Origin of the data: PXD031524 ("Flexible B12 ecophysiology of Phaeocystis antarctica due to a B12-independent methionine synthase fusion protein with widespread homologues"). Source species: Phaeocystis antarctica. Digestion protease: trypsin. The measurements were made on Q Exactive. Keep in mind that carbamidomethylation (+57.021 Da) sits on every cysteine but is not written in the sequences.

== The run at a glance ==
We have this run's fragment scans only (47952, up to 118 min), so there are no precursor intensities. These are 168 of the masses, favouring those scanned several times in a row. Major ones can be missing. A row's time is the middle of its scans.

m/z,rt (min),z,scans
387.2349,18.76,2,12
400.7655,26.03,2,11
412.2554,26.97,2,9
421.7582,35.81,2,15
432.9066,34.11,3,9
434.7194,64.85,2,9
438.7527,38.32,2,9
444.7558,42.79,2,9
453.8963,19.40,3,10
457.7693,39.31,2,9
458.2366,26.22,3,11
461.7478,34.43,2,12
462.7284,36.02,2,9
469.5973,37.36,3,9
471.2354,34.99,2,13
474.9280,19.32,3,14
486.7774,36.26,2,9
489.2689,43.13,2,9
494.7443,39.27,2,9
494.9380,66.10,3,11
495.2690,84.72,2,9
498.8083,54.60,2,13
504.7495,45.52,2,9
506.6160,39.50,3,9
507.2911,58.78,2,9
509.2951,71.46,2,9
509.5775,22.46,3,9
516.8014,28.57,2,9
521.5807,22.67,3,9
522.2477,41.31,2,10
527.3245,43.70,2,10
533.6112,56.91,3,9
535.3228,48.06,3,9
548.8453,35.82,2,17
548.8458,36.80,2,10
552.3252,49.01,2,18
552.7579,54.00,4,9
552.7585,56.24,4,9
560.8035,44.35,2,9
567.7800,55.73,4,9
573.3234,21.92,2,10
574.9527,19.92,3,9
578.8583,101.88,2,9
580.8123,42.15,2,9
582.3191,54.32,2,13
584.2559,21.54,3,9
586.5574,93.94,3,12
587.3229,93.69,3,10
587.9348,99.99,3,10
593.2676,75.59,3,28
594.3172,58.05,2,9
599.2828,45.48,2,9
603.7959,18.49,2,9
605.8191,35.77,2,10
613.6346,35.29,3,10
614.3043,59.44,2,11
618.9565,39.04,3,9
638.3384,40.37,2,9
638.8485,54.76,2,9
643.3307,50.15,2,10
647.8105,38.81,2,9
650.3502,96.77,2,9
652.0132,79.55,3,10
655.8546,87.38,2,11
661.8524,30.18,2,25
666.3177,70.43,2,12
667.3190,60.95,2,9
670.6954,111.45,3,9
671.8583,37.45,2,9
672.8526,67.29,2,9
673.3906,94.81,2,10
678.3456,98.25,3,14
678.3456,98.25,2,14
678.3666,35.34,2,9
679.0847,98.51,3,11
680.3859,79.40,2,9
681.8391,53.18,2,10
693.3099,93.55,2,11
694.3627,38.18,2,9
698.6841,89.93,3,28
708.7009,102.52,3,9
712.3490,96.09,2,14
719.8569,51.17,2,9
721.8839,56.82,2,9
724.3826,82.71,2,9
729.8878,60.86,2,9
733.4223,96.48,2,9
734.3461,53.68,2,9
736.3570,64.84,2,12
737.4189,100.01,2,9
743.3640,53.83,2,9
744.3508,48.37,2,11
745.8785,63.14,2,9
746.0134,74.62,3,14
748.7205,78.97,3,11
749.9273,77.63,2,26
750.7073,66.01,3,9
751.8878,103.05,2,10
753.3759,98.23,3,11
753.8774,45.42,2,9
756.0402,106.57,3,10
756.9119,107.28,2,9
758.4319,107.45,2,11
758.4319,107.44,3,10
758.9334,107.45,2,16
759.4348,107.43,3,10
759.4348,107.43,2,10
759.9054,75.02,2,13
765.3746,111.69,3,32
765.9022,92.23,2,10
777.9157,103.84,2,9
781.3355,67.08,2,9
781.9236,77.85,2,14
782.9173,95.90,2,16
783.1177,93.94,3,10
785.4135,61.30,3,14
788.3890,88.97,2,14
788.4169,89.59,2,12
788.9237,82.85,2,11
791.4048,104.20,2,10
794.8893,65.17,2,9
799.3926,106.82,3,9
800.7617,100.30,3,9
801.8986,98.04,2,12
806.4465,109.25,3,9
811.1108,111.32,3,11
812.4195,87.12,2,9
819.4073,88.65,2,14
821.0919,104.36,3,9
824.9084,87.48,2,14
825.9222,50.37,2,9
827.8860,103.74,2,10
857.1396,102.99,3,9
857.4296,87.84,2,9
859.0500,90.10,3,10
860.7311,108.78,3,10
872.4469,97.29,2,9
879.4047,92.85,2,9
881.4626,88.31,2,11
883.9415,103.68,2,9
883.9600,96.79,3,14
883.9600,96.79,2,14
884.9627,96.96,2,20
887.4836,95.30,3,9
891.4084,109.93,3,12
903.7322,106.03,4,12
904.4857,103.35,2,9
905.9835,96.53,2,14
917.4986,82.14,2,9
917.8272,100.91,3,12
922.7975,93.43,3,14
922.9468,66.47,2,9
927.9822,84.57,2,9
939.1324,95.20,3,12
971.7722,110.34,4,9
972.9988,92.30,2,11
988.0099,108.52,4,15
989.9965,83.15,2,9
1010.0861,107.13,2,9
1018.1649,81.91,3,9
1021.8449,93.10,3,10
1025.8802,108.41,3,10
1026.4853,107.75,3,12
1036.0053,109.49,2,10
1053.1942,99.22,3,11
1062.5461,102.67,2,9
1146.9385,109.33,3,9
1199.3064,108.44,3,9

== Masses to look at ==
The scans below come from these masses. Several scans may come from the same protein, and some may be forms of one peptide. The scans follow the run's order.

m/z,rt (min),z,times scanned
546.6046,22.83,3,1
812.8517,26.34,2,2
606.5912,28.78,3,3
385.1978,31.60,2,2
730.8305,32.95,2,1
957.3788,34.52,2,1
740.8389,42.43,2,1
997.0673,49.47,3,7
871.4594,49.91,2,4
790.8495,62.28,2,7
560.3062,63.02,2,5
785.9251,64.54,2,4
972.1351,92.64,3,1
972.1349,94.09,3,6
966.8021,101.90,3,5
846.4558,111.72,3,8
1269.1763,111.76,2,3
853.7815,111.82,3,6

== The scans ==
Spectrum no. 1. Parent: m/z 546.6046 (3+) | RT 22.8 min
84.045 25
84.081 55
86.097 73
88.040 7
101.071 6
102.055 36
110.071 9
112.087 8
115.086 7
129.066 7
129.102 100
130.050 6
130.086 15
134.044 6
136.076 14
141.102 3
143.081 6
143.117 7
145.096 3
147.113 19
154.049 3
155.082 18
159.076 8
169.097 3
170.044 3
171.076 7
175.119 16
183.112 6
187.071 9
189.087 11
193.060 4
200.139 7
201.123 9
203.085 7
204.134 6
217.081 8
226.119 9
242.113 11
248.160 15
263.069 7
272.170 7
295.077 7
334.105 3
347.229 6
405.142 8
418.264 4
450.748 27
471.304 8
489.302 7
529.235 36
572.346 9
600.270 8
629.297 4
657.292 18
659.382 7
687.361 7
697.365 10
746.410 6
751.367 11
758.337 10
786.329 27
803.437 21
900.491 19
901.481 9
Ion assignments:
  175.119 y1 +R
  272.170 y2 +P
  471.304 y4 +AK
  572.346 y5 +T
  659.382 y6 +S
  746.410 y7 +S
  803.437 y8 +G
  900.491 y9 +P
  450.748 y9++
  295.077 b2 +M(ox)M(ox)
  242.113 internal PGS
  84.081 K-NH3 immonium
  86.097 L/I immonium
  112.087 R-NH3 immonium
Rank 1: M(ox)M(ox)ATTGLPGSSTAKPR - firm

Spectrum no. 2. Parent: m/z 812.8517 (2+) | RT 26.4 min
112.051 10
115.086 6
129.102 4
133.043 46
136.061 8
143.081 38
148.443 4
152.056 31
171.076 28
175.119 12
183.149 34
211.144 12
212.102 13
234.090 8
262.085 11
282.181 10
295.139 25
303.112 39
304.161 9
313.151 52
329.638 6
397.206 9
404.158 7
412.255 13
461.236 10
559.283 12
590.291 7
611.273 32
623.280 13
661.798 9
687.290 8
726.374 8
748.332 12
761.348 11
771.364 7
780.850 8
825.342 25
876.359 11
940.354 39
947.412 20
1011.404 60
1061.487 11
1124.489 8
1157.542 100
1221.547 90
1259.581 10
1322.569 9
Ion assignments:
  175.119 y1 +R
  304.161 y2 +E
  623.280 y5 +ATM(ox)
  825.342 y7 +SD
  1011.404 y9 +AD
  1124.489 y10 +I
  1221.547 y11 +P
  611.273 y11++
  661.798 y12++ +T
  143.081 b2 +AA
  303.112 b3 +C
  404.158 b4 +T
  559.283 y5-CH4SO
  1157.542 y11-CH4SO
  115.086 a2
  780.850 parent-CH4SO++
  183.149 internal PI-CO
  211.144 internal PI
  234.090 internal CT-CO
  262.085 internal CT
  282.181 internal PIA
  397.206 internal PIAD
  133.043 C(cam) immonium
Rank 1: AACTPIADSDATM(ox)ER - firm

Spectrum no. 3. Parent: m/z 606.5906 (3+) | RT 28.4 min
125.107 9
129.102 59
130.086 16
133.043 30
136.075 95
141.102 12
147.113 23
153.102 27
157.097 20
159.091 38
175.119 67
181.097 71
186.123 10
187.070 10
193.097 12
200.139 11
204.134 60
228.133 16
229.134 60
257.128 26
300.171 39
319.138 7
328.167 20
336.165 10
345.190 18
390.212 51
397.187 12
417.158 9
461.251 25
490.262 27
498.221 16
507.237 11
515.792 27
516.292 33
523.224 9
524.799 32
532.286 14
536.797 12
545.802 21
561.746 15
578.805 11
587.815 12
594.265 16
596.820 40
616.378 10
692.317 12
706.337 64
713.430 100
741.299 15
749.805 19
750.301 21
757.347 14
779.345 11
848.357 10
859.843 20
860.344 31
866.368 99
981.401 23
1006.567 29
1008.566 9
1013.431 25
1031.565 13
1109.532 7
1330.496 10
Ion assignments:
  147.113 y1 +K
  204.134 y2 +G
  390.212 y3 +W
  461.251 y4 +A
  532.286 y5 +A
  692.317 y6 +C
  779.345 y7 +S
  866.368 y8 +S
  981.401 y9 +D
  749.805 y13++
  859.843 y15++ +GY
  157.097 b2 +VG
  130.086 y1-NH3
  186.123 y2-H2O
  741.299 y13-NH3++
  129.102 a2
  133.043 C(cam) immonium
  136.075 Y immonium
  159.091 W immonium
  750.301 y13++ iso1
  860.344 y15++ iso1
Rank 1: VGYCNDKDSSCAAWGK - firm

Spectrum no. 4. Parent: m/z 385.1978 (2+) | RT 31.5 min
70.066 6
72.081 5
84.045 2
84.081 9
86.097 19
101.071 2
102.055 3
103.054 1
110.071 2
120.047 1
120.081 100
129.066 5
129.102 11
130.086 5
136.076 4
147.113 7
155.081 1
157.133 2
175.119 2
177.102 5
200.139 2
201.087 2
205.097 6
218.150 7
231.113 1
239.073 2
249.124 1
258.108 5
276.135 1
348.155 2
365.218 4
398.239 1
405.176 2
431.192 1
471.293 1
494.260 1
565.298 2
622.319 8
Ion assignments:
  147.113 y1 +K
  218.150 y2 +A
  365.218 y3 +F
  494.260 y4 +E
  565.298 y5 +A
  622.319 y6 +G
  205.097 b2 +FG
  276.135 b3 +A
  405.176 b4 +E
  129.102 y1-H2O
  130.086 y1-NH3
  200.139 y2-H2O
  177.102 a2
  101.071 internal GA-CO
  129.066 internal GA
  201.087 internal AE
  258.108 internal GAE
  348.155 internal AEF
  84.045 E-H2O immonium
  84.081 K-NH3 immonium
  102.055 E immonium
  120.081 F immonium
Rank 1: FGAEFAK - firm

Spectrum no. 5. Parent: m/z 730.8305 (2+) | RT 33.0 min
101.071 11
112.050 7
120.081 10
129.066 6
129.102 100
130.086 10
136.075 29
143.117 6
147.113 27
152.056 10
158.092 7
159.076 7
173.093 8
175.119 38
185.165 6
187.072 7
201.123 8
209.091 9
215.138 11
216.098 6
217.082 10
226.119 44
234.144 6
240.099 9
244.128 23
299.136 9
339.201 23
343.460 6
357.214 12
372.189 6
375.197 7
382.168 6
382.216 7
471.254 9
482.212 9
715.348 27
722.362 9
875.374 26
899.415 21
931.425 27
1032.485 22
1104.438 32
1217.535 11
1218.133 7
Ion assignments:
  175.119 y1 +R
  375.197 y3 +AE
  715.348 y6 +PGW
  875.374 y7 +C
  1104.438 y9 +ND
  1217.535 y10 +L
  244.128 b2 +DK
  357.214 b3 +L
  471.254 b4 +N
  158.092 y1-NH3
  226.119 b2-H2O
  339.201 b3-H2O
Rank 1: DKLNDCPGWAER - firm

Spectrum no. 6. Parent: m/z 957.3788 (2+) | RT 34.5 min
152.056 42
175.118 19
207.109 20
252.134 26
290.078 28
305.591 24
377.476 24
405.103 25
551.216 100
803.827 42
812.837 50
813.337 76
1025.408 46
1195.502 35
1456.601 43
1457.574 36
Ion assignments:
  551.216 y4
  1025.408 y8
  1195.502 y10 +GI
  1456.601 y12 +TC
  812.837 y14++ +PA
  290.078 b2 +EC
  803.827 y14-H2O++
  813.337 y14++ iso1
Rank 1: ECPATCGICTNVCEDK - good

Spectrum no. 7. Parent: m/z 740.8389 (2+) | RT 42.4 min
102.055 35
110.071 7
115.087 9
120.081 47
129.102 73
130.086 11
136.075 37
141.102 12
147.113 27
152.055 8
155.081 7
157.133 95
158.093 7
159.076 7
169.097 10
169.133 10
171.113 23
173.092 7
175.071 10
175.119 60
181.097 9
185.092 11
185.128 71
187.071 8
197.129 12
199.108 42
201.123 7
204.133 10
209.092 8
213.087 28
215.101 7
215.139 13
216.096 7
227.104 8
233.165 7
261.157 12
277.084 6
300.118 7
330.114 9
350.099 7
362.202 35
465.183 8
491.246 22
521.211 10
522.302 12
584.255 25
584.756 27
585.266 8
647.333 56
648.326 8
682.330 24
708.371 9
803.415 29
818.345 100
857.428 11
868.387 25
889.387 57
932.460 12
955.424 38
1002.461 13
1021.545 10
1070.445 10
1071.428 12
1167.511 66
Ion assignments:
  175.119 y1 +R
  522.302 y4 +AYL
  682.330 y5 +C
  868.387 y7 +GE
  955.424 y8 +S
  1070.445 y9 +D
  1167.511 y10 +P
  584.255 y10++
  185.128 b2 +AI
  158.093 y1-NH3
  157.133 a2
  300.118 internal PDS
  102.055 E immonium
  136.075 Y immonium
  584.756 y10++ iso1
Rank 1: AIEPDSGECAYLR - firm

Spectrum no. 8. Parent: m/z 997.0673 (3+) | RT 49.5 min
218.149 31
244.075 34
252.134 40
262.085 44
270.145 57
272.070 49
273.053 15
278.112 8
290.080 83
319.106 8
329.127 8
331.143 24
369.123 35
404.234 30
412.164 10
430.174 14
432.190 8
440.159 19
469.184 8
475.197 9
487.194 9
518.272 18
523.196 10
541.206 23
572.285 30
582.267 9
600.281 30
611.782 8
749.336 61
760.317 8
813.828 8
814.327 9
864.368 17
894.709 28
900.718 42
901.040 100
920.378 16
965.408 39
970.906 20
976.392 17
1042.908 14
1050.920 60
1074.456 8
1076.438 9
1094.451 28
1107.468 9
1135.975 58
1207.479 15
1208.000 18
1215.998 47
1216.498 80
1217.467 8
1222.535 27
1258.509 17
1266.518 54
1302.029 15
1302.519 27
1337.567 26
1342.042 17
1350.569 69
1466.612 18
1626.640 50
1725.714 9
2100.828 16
Against scan 6, this peptide measures about 1075.44 Da heavier. The peaks in common include scan 6's b2. Moved by the same mass, divided by the ion's charge: scan 6's y4 to 1626.640 (y13 here), y8 to 2100.828 (y17 here), y14++ to 1350.569 (y23++ here).
Ion assignments:
  965.408 y8
  1094.451 y9 +E
  1222.535 y10 +K
  1337.567 y11 +D
  1466.612 y12 +E
  1626.640 y13 +C
  813.828 y13++
  1725.714 y14 +V
  920.378 y15++ +N
  970.906 y16++ +T
  2100.828 y17 +C
  1050.920 y17++
  1107.468 y18++ +I
  1135.975 y19++ +G
  1215.998 y20++ +C
  1266.518 y21++ +T
  1302.029 y22++ +A
  1350.569 y23++ +P
  900.718 y23+++
  290.080 b2 +EC
  1076.438 y9-H2O
  1207.479 y20-NH3++
  1342.042 y23-NH3++
  272.070 b2-H2O
  369.123 b3-H2O
  440.159 b4-H2O
  541.206 b5-H2O
  262.085 a2
  814.327 y13++ iso1
  1216.498 y20++ iso1
  1302.519 y22++ iso1
Rank 1: ECPATCGICTNVCEDKETDCANWAQ - good

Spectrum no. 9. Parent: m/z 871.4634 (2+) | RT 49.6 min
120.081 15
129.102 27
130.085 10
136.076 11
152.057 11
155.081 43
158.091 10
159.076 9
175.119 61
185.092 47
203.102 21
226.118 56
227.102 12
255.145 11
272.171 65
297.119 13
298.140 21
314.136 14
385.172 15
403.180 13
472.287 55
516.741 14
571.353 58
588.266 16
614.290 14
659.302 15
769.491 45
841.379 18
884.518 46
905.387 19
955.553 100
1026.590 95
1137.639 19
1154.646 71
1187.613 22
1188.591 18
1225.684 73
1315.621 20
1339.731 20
Ion assignments:
  175.119 y1 +R
  272.171 y2 +P
  472.287 y4 +TV
  571.353 y5 +V
  769.491 y7 +VV
  884.518 y8 +D
  955.553 y9 +A
  1026.590 y10 +A
  1154.646 y11 +Q
  1225.684 y12 +A
  1339.731 y13 +N
  203.102 b2 +TT
  403.180 b4 +EA
  588.266 b6 +NA
  158.091 y1-NH3
  255.145 y2-NH3
  185.092 b2-H2O
  314.136 b3-H2O
  385.172 b4-H2O
Rank 1: TTEANAQAADVVVTVPR - good

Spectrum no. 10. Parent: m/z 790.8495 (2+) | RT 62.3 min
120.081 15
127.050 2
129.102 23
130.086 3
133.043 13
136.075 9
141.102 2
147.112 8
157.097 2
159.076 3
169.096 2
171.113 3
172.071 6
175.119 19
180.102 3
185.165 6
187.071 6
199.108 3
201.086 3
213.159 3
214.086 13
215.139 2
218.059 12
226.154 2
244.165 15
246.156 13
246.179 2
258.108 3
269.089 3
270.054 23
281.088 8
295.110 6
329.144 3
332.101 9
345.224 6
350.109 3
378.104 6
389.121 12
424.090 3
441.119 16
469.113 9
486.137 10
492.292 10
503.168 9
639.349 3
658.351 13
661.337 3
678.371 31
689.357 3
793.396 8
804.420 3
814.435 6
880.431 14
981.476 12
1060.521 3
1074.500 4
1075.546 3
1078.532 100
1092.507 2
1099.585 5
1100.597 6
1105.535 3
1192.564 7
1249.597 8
Ion assignments:
  175.119 y1 +R
  246.156 y2 +A
  345.224 y3 +V
  492.292 y4 +F
  678.371 y5 +W
  793.396 y6 +D
  880.431 y7 +S
  981.476 y8 +T
  1078.532 y9 +P
  1192.564 y10 +N
  1249.597 y11 +G
  218.059 b2 +CG
  332.101 b3 +N
  389.121 b4 +G
  503.168 b5 +N
  661.337 y5-NH3
  1060.521 y9-H2O
  486.137 b5-NH3
  133.043 a1
  171.113 internal VA
  172.071 internal GN
  199.108 internal PT
  120.081 F immonium
Rank 1: CGNGNPTSDWFVAR - firm

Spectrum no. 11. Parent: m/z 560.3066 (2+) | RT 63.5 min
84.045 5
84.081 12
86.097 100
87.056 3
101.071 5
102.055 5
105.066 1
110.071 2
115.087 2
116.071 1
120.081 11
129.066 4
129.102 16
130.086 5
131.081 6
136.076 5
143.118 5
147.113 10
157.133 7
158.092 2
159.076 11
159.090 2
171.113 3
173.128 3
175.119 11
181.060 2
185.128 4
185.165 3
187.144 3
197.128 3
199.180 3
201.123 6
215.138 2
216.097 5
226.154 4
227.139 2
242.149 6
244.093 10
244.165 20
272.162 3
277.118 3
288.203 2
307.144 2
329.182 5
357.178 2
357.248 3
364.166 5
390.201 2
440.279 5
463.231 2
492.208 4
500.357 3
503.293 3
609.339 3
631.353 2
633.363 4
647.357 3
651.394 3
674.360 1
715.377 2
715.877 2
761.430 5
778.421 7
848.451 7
Ion assignments:
  147.113 y1 +K
  244.165 y2 +P
  357.248 y3 +L
  633.363 y5 +FE
  761.430 y6 +Q
  848.451 y7 +S
  159.076 b2 +TG
  272.162 b3 +I
  129.102 y1-H2O
  130.086 y1-NH3
  226.154 y2-H2O
  227.139 y2-NH3
  131.081 a2
  143.118 internal GI-CO
  171.113 internal GI
  173.128 internal IS-CO
  201.123 internal IS
  216.097 internal SQ
  277.118 internal FE
  329.182 internal ISQ
  390.201 internal FEL
  492.208 internal SQFE
  84.045 E-H2O immonium
  84.081 K-NH3 immonium
  86.097 L/I immonium
  101.071 Q immonium
  102.055 E immonium
  120.081 F immonium
Rank 1: TGISQFELPK - firm

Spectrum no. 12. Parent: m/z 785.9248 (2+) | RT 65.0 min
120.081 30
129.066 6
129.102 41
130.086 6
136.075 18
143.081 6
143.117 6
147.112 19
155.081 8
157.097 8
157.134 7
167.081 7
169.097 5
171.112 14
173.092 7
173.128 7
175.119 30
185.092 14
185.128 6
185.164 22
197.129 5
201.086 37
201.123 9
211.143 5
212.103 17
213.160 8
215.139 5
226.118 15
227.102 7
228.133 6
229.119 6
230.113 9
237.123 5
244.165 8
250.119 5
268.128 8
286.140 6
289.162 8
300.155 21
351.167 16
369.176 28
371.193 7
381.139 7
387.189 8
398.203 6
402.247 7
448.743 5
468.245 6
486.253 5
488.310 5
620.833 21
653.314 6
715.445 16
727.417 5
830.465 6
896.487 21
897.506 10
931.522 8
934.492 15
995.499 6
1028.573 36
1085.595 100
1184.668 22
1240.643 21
Ion assignments:
  175.119 y1 +R
  402.247 y3 +QV
  715.445 y6 +LTV
  830.465 y7 +D
  931.522 y8 +T
  1028.573 y9 +P
  1085.595 y10 +G
  1184.668 y11 +V
  185.092 b2 +PS
  286.140 b3 +T
  387.189 b4 +T
  486.253 b5 +V
  167.081 b2-H2O
  268.128 b3-H2O
  369.176 b4-H2O
  468.245 b5-H2O
  157.097 a2
Rank 1: PSTTVGPTDLTVQVR - firm

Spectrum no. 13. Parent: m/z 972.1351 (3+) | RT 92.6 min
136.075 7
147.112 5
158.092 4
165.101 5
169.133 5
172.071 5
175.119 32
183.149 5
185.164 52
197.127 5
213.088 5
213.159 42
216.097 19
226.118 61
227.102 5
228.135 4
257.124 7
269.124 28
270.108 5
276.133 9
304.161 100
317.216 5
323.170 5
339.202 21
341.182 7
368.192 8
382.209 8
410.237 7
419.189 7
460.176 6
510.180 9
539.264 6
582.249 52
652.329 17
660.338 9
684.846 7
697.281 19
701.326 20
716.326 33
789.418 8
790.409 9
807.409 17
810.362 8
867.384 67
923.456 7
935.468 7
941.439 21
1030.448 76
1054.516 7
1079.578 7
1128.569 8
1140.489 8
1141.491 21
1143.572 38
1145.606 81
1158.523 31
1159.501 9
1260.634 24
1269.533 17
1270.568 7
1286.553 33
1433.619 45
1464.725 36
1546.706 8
Ion assignments:
  175.119 y1 +R
  304.161 y2 +E
  419.189 y3 +D
  582.249 y4 +Y
  697.281 y5 +D
  810.362 y6 +L
  867.384 y7 +G
  1030.448 y8 +Y
  1286.553 y10 +QQ
  1433.619 y11 +F
  1546.706 y12 +I
  213.159 b2 +VL
  1143.572 b10
  684.846 b12++ +PQ
  158.092 y1-NH3
  1140.489 y9-H2O
  1141.491 y9-NH3
  1269.533 y10-NH3
  410.237 b4-H2O
  1079.578 b10-CH4SO
  1464.725 b13-NH3
  185.164 a2
  213.088 internal PD
  216.097 internal SQ
  226.118 internal QP
  257.124 internal QQ
  276.133 internal FQ
  339.202 internal LPQ
  341.182 internal PDK
  716.326 internal PDKDM(ox)L
  136.075 Y immonium
Rank 1: VLSQPDKDM(ox)LPQIFQQYGLDYDER - firm

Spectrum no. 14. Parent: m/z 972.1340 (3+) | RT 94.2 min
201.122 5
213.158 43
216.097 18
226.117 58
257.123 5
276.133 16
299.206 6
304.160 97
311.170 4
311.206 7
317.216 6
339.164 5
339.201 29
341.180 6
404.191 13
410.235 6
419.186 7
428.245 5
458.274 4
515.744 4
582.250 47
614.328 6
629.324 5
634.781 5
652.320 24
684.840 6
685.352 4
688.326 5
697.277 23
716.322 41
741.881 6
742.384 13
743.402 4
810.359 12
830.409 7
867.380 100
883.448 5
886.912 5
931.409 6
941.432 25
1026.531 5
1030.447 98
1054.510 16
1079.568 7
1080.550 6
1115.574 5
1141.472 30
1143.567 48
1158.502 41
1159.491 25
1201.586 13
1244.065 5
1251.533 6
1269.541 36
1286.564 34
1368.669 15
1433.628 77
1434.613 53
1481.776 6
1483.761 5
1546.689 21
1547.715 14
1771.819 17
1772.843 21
The same precursor as scan 13, but 2 min later. Shared peaks include scan 13's y3, y4, y5, y6, y7, y8, y10 and y11.
Ion assignments:
  304.160 y2 +ER
  419.186 y3 +D
  582.250 y4 +Y
  697.277 y5 +D
  810.359 y6 +L
  867.380 y7 +G
  1030.447 y8 +Y
  1158.502 y9 +Q
  1286.564 y10 +Q
  1433.628 y11 +F
  1771.819 y14 +PQI
  1244.065 y20++
  213.158 b2 +VL
  428.245 b4 +SQ
  883.448 b8
  515.744 b9++ +M(ox)
  1143.567 b10 +L
  1368.669 b12 +PQ
  684.840 b12++
  1141.472 y9-NH3
  1269.541 y10-NH3
  634.781 y10-H2O++
  410.235 b4-H2O
  1079.568 b10-CH4SO
  1115.574 a10
  201.122 internal LS
  216.097 internal SQ
  226.117 internal QP
  257.123 internal QQ
  276.133 internal FQ
  339.201 internal LPQ
  341.180 internal PDK
  404.191 internal FQQ
  614.328 internal PQIFQ
  716.322 internal PDKDM(ox)L
  742.384 internal PQIFQQ
Rank 1: VLSQPDKDM(ox)LPQIFQQYGLDYDER - firm

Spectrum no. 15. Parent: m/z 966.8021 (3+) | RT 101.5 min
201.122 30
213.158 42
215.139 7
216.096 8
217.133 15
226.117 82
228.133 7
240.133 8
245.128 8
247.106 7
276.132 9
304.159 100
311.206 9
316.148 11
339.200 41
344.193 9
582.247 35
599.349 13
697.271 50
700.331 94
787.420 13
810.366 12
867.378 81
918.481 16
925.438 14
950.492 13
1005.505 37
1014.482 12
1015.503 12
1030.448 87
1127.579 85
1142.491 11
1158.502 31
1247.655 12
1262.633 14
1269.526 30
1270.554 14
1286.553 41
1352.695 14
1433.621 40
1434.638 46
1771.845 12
Against scan 14, this peptide measures about 16.00 Da lighter. Recurring here: scan 14's y5, y6, y7, y8, y9, y10, y11 and y14. Shifted by that mass: scan 14's b10 to 1127.579, b12 to 1352.695.
Ion assignments:
  304.159 y2 +ER
  582.247 y4 +YD
  697.271 y5 +D
  810.366 y6 +L
  867.378 y7 +G
  1030.448 y8 +Y
  1158.502 y9 +Q
  1286.553 y10 +Q
  1433.621 y11 +F
  1771.845 y14 +PQI
  213.158 b2 +VL
  1014.482 b9
  1127.579 b10 +L
  1352.695 b12 +PQ
  1269.526 y10-NH3
  201.122 internal LS
  216.096 internal SQ
  226.117 internal QP
  245.128 internal ML
  276.132 internal FQ
  339.200 internal LPQ
  700.331 internal PDKDML
Rank 1: VLSQPDKDMLPQIFQQYGLDYDER - firm

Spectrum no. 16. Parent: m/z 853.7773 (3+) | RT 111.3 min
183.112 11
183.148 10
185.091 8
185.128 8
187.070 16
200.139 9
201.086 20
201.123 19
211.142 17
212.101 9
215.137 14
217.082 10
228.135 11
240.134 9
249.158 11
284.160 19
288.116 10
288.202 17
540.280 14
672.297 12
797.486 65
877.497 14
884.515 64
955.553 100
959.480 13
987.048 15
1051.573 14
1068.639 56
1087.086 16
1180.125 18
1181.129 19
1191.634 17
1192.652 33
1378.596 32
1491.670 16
Ion assignments:
  288.202 y2 +LR
  797.486 y7
  884.515 y8 +S
  955.553 y9 +A
  1068.639 y10 +I
  987.048 y19++
  1051.573 y20++ +E
  1087.086 y21++ +A
  1180.125 y23++ +GE
  201.086 b2 +AE
  1378.596 b14
  1491.670 b15 +L
  185.091 internal SP
  185.128 internal AL
  187.070 internal EG
Rank 1: AEGEAEAAQLVSEALIASPALVELR + a sodium ion in place of a proton (+21.982 Da) (site open) - tentative

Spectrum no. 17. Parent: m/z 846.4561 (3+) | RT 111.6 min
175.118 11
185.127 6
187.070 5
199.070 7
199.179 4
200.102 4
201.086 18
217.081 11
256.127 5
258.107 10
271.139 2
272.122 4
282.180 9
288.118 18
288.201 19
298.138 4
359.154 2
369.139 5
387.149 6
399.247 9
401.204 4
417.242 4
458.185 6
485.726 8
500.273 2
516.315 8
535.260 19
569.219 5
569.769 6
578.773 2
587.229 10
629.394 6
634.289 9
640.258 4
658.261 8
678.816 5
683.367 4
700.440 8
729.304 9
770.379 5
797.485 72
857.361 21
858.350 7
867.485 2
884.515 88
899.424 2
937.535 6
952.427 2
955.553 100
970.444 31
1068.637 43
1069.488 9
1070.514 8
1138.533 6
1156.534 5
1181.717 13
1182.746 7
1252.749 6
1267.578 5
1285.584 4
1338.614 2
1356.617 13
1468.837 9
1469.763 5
Ion assignments:
  175.118 y1 +R
  288.201 y2 +L
  417.242 y3 +E
  516.315 y4 +V
  629.394 y5 +L
  700.440 y6 +A
  797.485 y7 +P
  399.247 y7++
  884.515 y8 +S
  955.553 y9 +A
  1068.637 y10 +I
  1181.717 y11 +L
  1252.749 y12 +A
  1468.837 y14 +SE
  201.086 b2 +AE
  258.107 b3 +G
  387.149 b4 +E
  458.185 b5 +A
  587.229 b6 +E
  658.261 b7 +A
  729.304 b8 +A
  857.361 b9 +Q
  970.444 b10 +L
  1156.534 b12 +VS
  1285.584 b13 +E
  1356.617 b14 +A
  867.485 y8-NH3
  937.535 y9-H2O
  369.139 b4-H2O
  569.219 b6-H2O
  640.258 b7-H2O
  952.427 b10-H2O
  1138.533 b12-H2O
  1267.578 b13-H2O
  1338.614 b14-H2O
  359.154 a4
  185.127 internal AL
  187.070 internal EG
  199.070 internal SE-H2O
  200.102 internal AQ
  217.081 internal SE
  256.127 internal ASP
  271.139 internal AAQ
  272.122 internal AEA
  282.180 internal PAL
  288.118 internal SEA
  401.204 internal SEAL
Rank 1: AEGEAEAAQLVSEALIASPALVELR - firm

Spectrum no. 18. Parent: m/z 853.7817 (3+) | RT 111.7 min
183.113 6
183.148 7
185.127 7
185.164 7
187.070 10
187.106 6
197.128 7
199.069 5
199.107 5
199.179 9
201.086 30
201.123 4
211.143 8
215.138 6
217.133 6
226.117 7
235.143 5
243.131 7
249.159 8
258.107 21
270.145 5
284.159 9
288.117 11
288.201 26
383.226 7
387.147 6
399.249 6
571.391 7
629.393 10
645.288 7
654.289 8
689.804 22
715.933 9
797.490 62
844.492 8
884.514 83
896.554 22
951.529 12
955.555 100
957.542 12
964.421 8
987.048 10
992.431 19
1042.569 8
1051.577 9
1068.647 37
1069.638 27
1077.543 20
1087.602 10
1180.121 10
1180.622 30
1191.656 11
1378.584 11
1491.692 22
Relative to scan 17, this peptide measures about 21.98 Da heavier. The peaks in common include that scan's b4, y2, y5, y7, y7++, y8, y9 and y10. Shifted by that mass: that scan's b14 to 1378.584.
Ion assignments:
  288.201 y2 +LR
  629.393 y5 +LVE
  797.490 y7 +PA
  399.249 y7++
  884.514 y8 +S
  955.555 y9 +A
  1068.647 y10 +I
  951.529 y18++
  987.048 y19++ +A
  1051.577 y20++ +E
  1180.121 y23++ +GEA
  201.086 b2 +AE
  258.107 b3 +G
  387.147 b4 +E
  1378.584 b14
  1491.692 b15 +L
  1042.569 y20-H2O++
  185.127 internal AL
  187.070 internal EG
  187.106 internal VS
  215.138 internal EL-CO
  243.131 internal EL
Rank 1: AEGEAEAAQLVSEALIASPALVELR plus a sodium ion in place of a proton (+21.982 Da), site not determined - good

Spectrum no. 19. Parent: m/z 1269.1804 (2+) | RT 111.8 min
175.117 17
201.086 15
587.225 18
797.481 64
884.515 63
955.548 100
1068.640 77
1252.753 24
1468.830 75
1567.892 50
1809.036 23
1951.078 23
The same neutral mass as scan 17, in a different charge state and at about the same time. Shared peaks include scan 17's b6, y1, y7, y8, y9, y10, y12 and y14.
Ion assignments:
  175.117 y1 +R
  797.481 y7
  884.515 y8 +S
  955.548 y9 +A
  1068.640 y10 +I
  1252.753 y12 +AL
  1468.830 y14 +SE
  1567.892 y15 +V
  1809.036 y17 +QL
  201.086 b2 +AE
  587.225 b6
Rank 1: AEGEAEAAQLVSEALIASPALVELR - good

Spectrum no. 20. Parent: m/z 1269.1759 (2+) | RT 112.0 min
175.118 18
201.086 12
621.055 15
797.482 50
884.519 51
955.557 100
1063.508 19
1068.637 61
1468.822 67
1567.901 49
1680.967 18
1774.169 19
The same precursor as scan 19 and at about the same time. The peaks in common include that scan's b2, y1, y7, y8, y9, y10, y14 and y15.
Ion assignments:
  175.118 y1 +R
  797.482 y7
  884.519 y8 +S
  955.557 y9 +A
  1068.637 y10 +I
  1468.822 y14
  1567.901 y15 +V
  1680.967 y16 +L
  201.086 b2 +AE
Rank 1: AEGEAEAAQLVSEALIASPALVELR - good

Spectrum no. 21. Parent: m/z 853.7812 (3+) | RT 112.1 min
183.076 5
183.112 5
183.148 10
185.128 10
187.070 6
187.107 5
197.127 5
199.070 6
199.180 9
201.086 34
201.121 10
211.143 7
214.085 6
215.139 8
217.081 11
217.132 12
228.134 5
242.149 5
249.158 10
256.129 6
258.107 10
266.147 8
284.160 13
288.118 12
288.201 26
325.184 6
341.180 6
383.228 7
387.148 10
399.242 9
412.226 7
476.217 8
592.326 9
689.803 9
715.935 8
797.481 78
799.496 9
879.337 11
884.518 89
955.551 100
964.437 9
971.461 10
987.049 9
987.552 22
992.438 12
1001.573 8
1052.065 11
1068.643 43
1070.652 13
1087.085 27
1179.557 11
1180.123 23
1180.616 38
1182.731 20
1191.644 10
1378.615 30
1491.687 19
Ion assignments:
  288.201 y2 +LR
  797.481 y7
  399.242 y7++
  884.518 y8 +S
  955.551 y9 +A
  1068.643 y10 +I
  1087.085 y21++
  1180.123 y23++ +GE
  201.086 b2 +AE
  258.107 b3 +G
  387.148 b4 +E
  879.337 b9
  992.438 b10 +L
  1378.615 b14
  1491.687 b15 +L
  183.076 b2-H2O
  185.128 internal AL
  187.070 internal EG
  187.107 internal VS
  199.070 internal SE-H2O
  217.081 internal SE
  242.149 internal QL
  256.129 internal ASP
  288.118 internal SEA
  1180.616 y23++ iso1
Rank 1: AEGEAEAAQLVSEALIASPALVELR, carrying a sodium ion in place of a proton (+21.982 Da) at an undetermined site - tentative

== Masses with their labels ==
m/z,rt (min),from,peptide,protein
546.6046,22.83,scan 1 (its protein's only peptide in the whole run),M(ox)M(ox)ATTGLPGSSTAKPR,PsbP C-terminal domain-containing protein (A0A7S0EVK0) (rests on one peptide)
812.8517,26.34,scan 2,AACTPIADSDATM(ox)ER,C2 domain-containing protein (A0A7S0I5B6)
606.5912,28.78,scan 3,VGYCNDKDSSCAAWGK,ShKT domain-containing protein (A0A7S0EJK6)
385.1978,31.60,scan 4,FGAEFAK,Prohibitin (A0A7S0HM41)
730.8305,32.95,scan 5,DKLNDCPGWAER,ShKT domain-containing protein (A0A7S0EJK6)
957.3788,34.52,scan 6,ECPATCGICTNVCEDK,ShKT domain-containing protein (A0A7S0EJK6)
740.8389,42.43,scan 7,AIEPDSGECAYLR,C2 domain-containing protein (A0A7S0I5B6)
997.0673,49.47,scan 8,ECPATCGICTNVCEDKETDCANWAQ,ShKT domain-containing protein (A0A7S0EJK6)
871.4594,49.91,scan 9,TTEANAQAADVVVTVPR,Uncharacterized protein (A0A7S0EEJ3)
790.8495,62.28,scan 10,CGNGNPTSDWFVAR,Uncharacterized protein (A0A7S0EEJ3)
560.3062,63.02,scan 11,TGISQFELPK,Uncharacterized protein (A0A7S0EEJ3)
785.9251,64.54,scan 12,PSTTVGPTDLTVQVR,Uncharacterized protein (A0A7S0EEJ3)
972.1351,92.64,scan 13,VLSQPDKDM(ox)LPQIFQQYGLDYDER,Prohibitin (A0A7S0HM41)
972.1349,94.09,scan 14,VLSQPDKDM(ox)LPQIFQQYGLDYDER,Prohibitin (A0A7S0HM41)
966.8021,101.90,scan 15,VLSQPDKDMLPQIFQQYGLDYDER,Prohibitin (A0A7S0HM41)
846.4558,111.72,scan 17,AEGEAEAAQLVSEALIASPALVELR,Prohibitin (A0A7S0HM41)
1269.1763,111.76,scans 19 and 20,AEGEAEAAQLVSEALIASPALVELR,Prohibitin (A0A7S0HM41)
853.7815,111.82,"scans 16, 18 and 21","AEGEAEAAQLVSEALIASPALVELR, carrying a sodium ion in place of a proton (+21.982 Da) at an undetermined site",Prohibitin (A0A7S0HM41)

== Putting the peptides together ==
- Scans 2 and 7: 2 peptides of C2 domain-containing protein (PANT1444_LOCUS20976, A0A7S0I5B6). These scans cover residues 200-212 and 434-448 of its 727 residues.
- Scans 3, 5, 6 and 8: 4 peptides of ShKT domain-containing protein (PANT1444_LOCUS8995, A0A7S0EJK6). These scans cover residues 30-45, 150-161 and 222-246 of its 287 residues.
- Scans 4, 13, 14, 15, 17, 18, 19 and 20: 3 peptides of Prohibitin (PANT1444_LOCUS11123, A0A7S0HM41). These scans cover residues 94-117, 175-181 and 214-238 of its 277 residues. Scans 16 and 21 may belong here too.
- Scans 9, 10, 11 and 12: 4 peptides of Uncharacterized protein (PANT1444_LOCUS7705, A0A7S0EEJ3). These scans cover residues 16-30, 66-82, 149-162 and 176-185 of its 188 residues.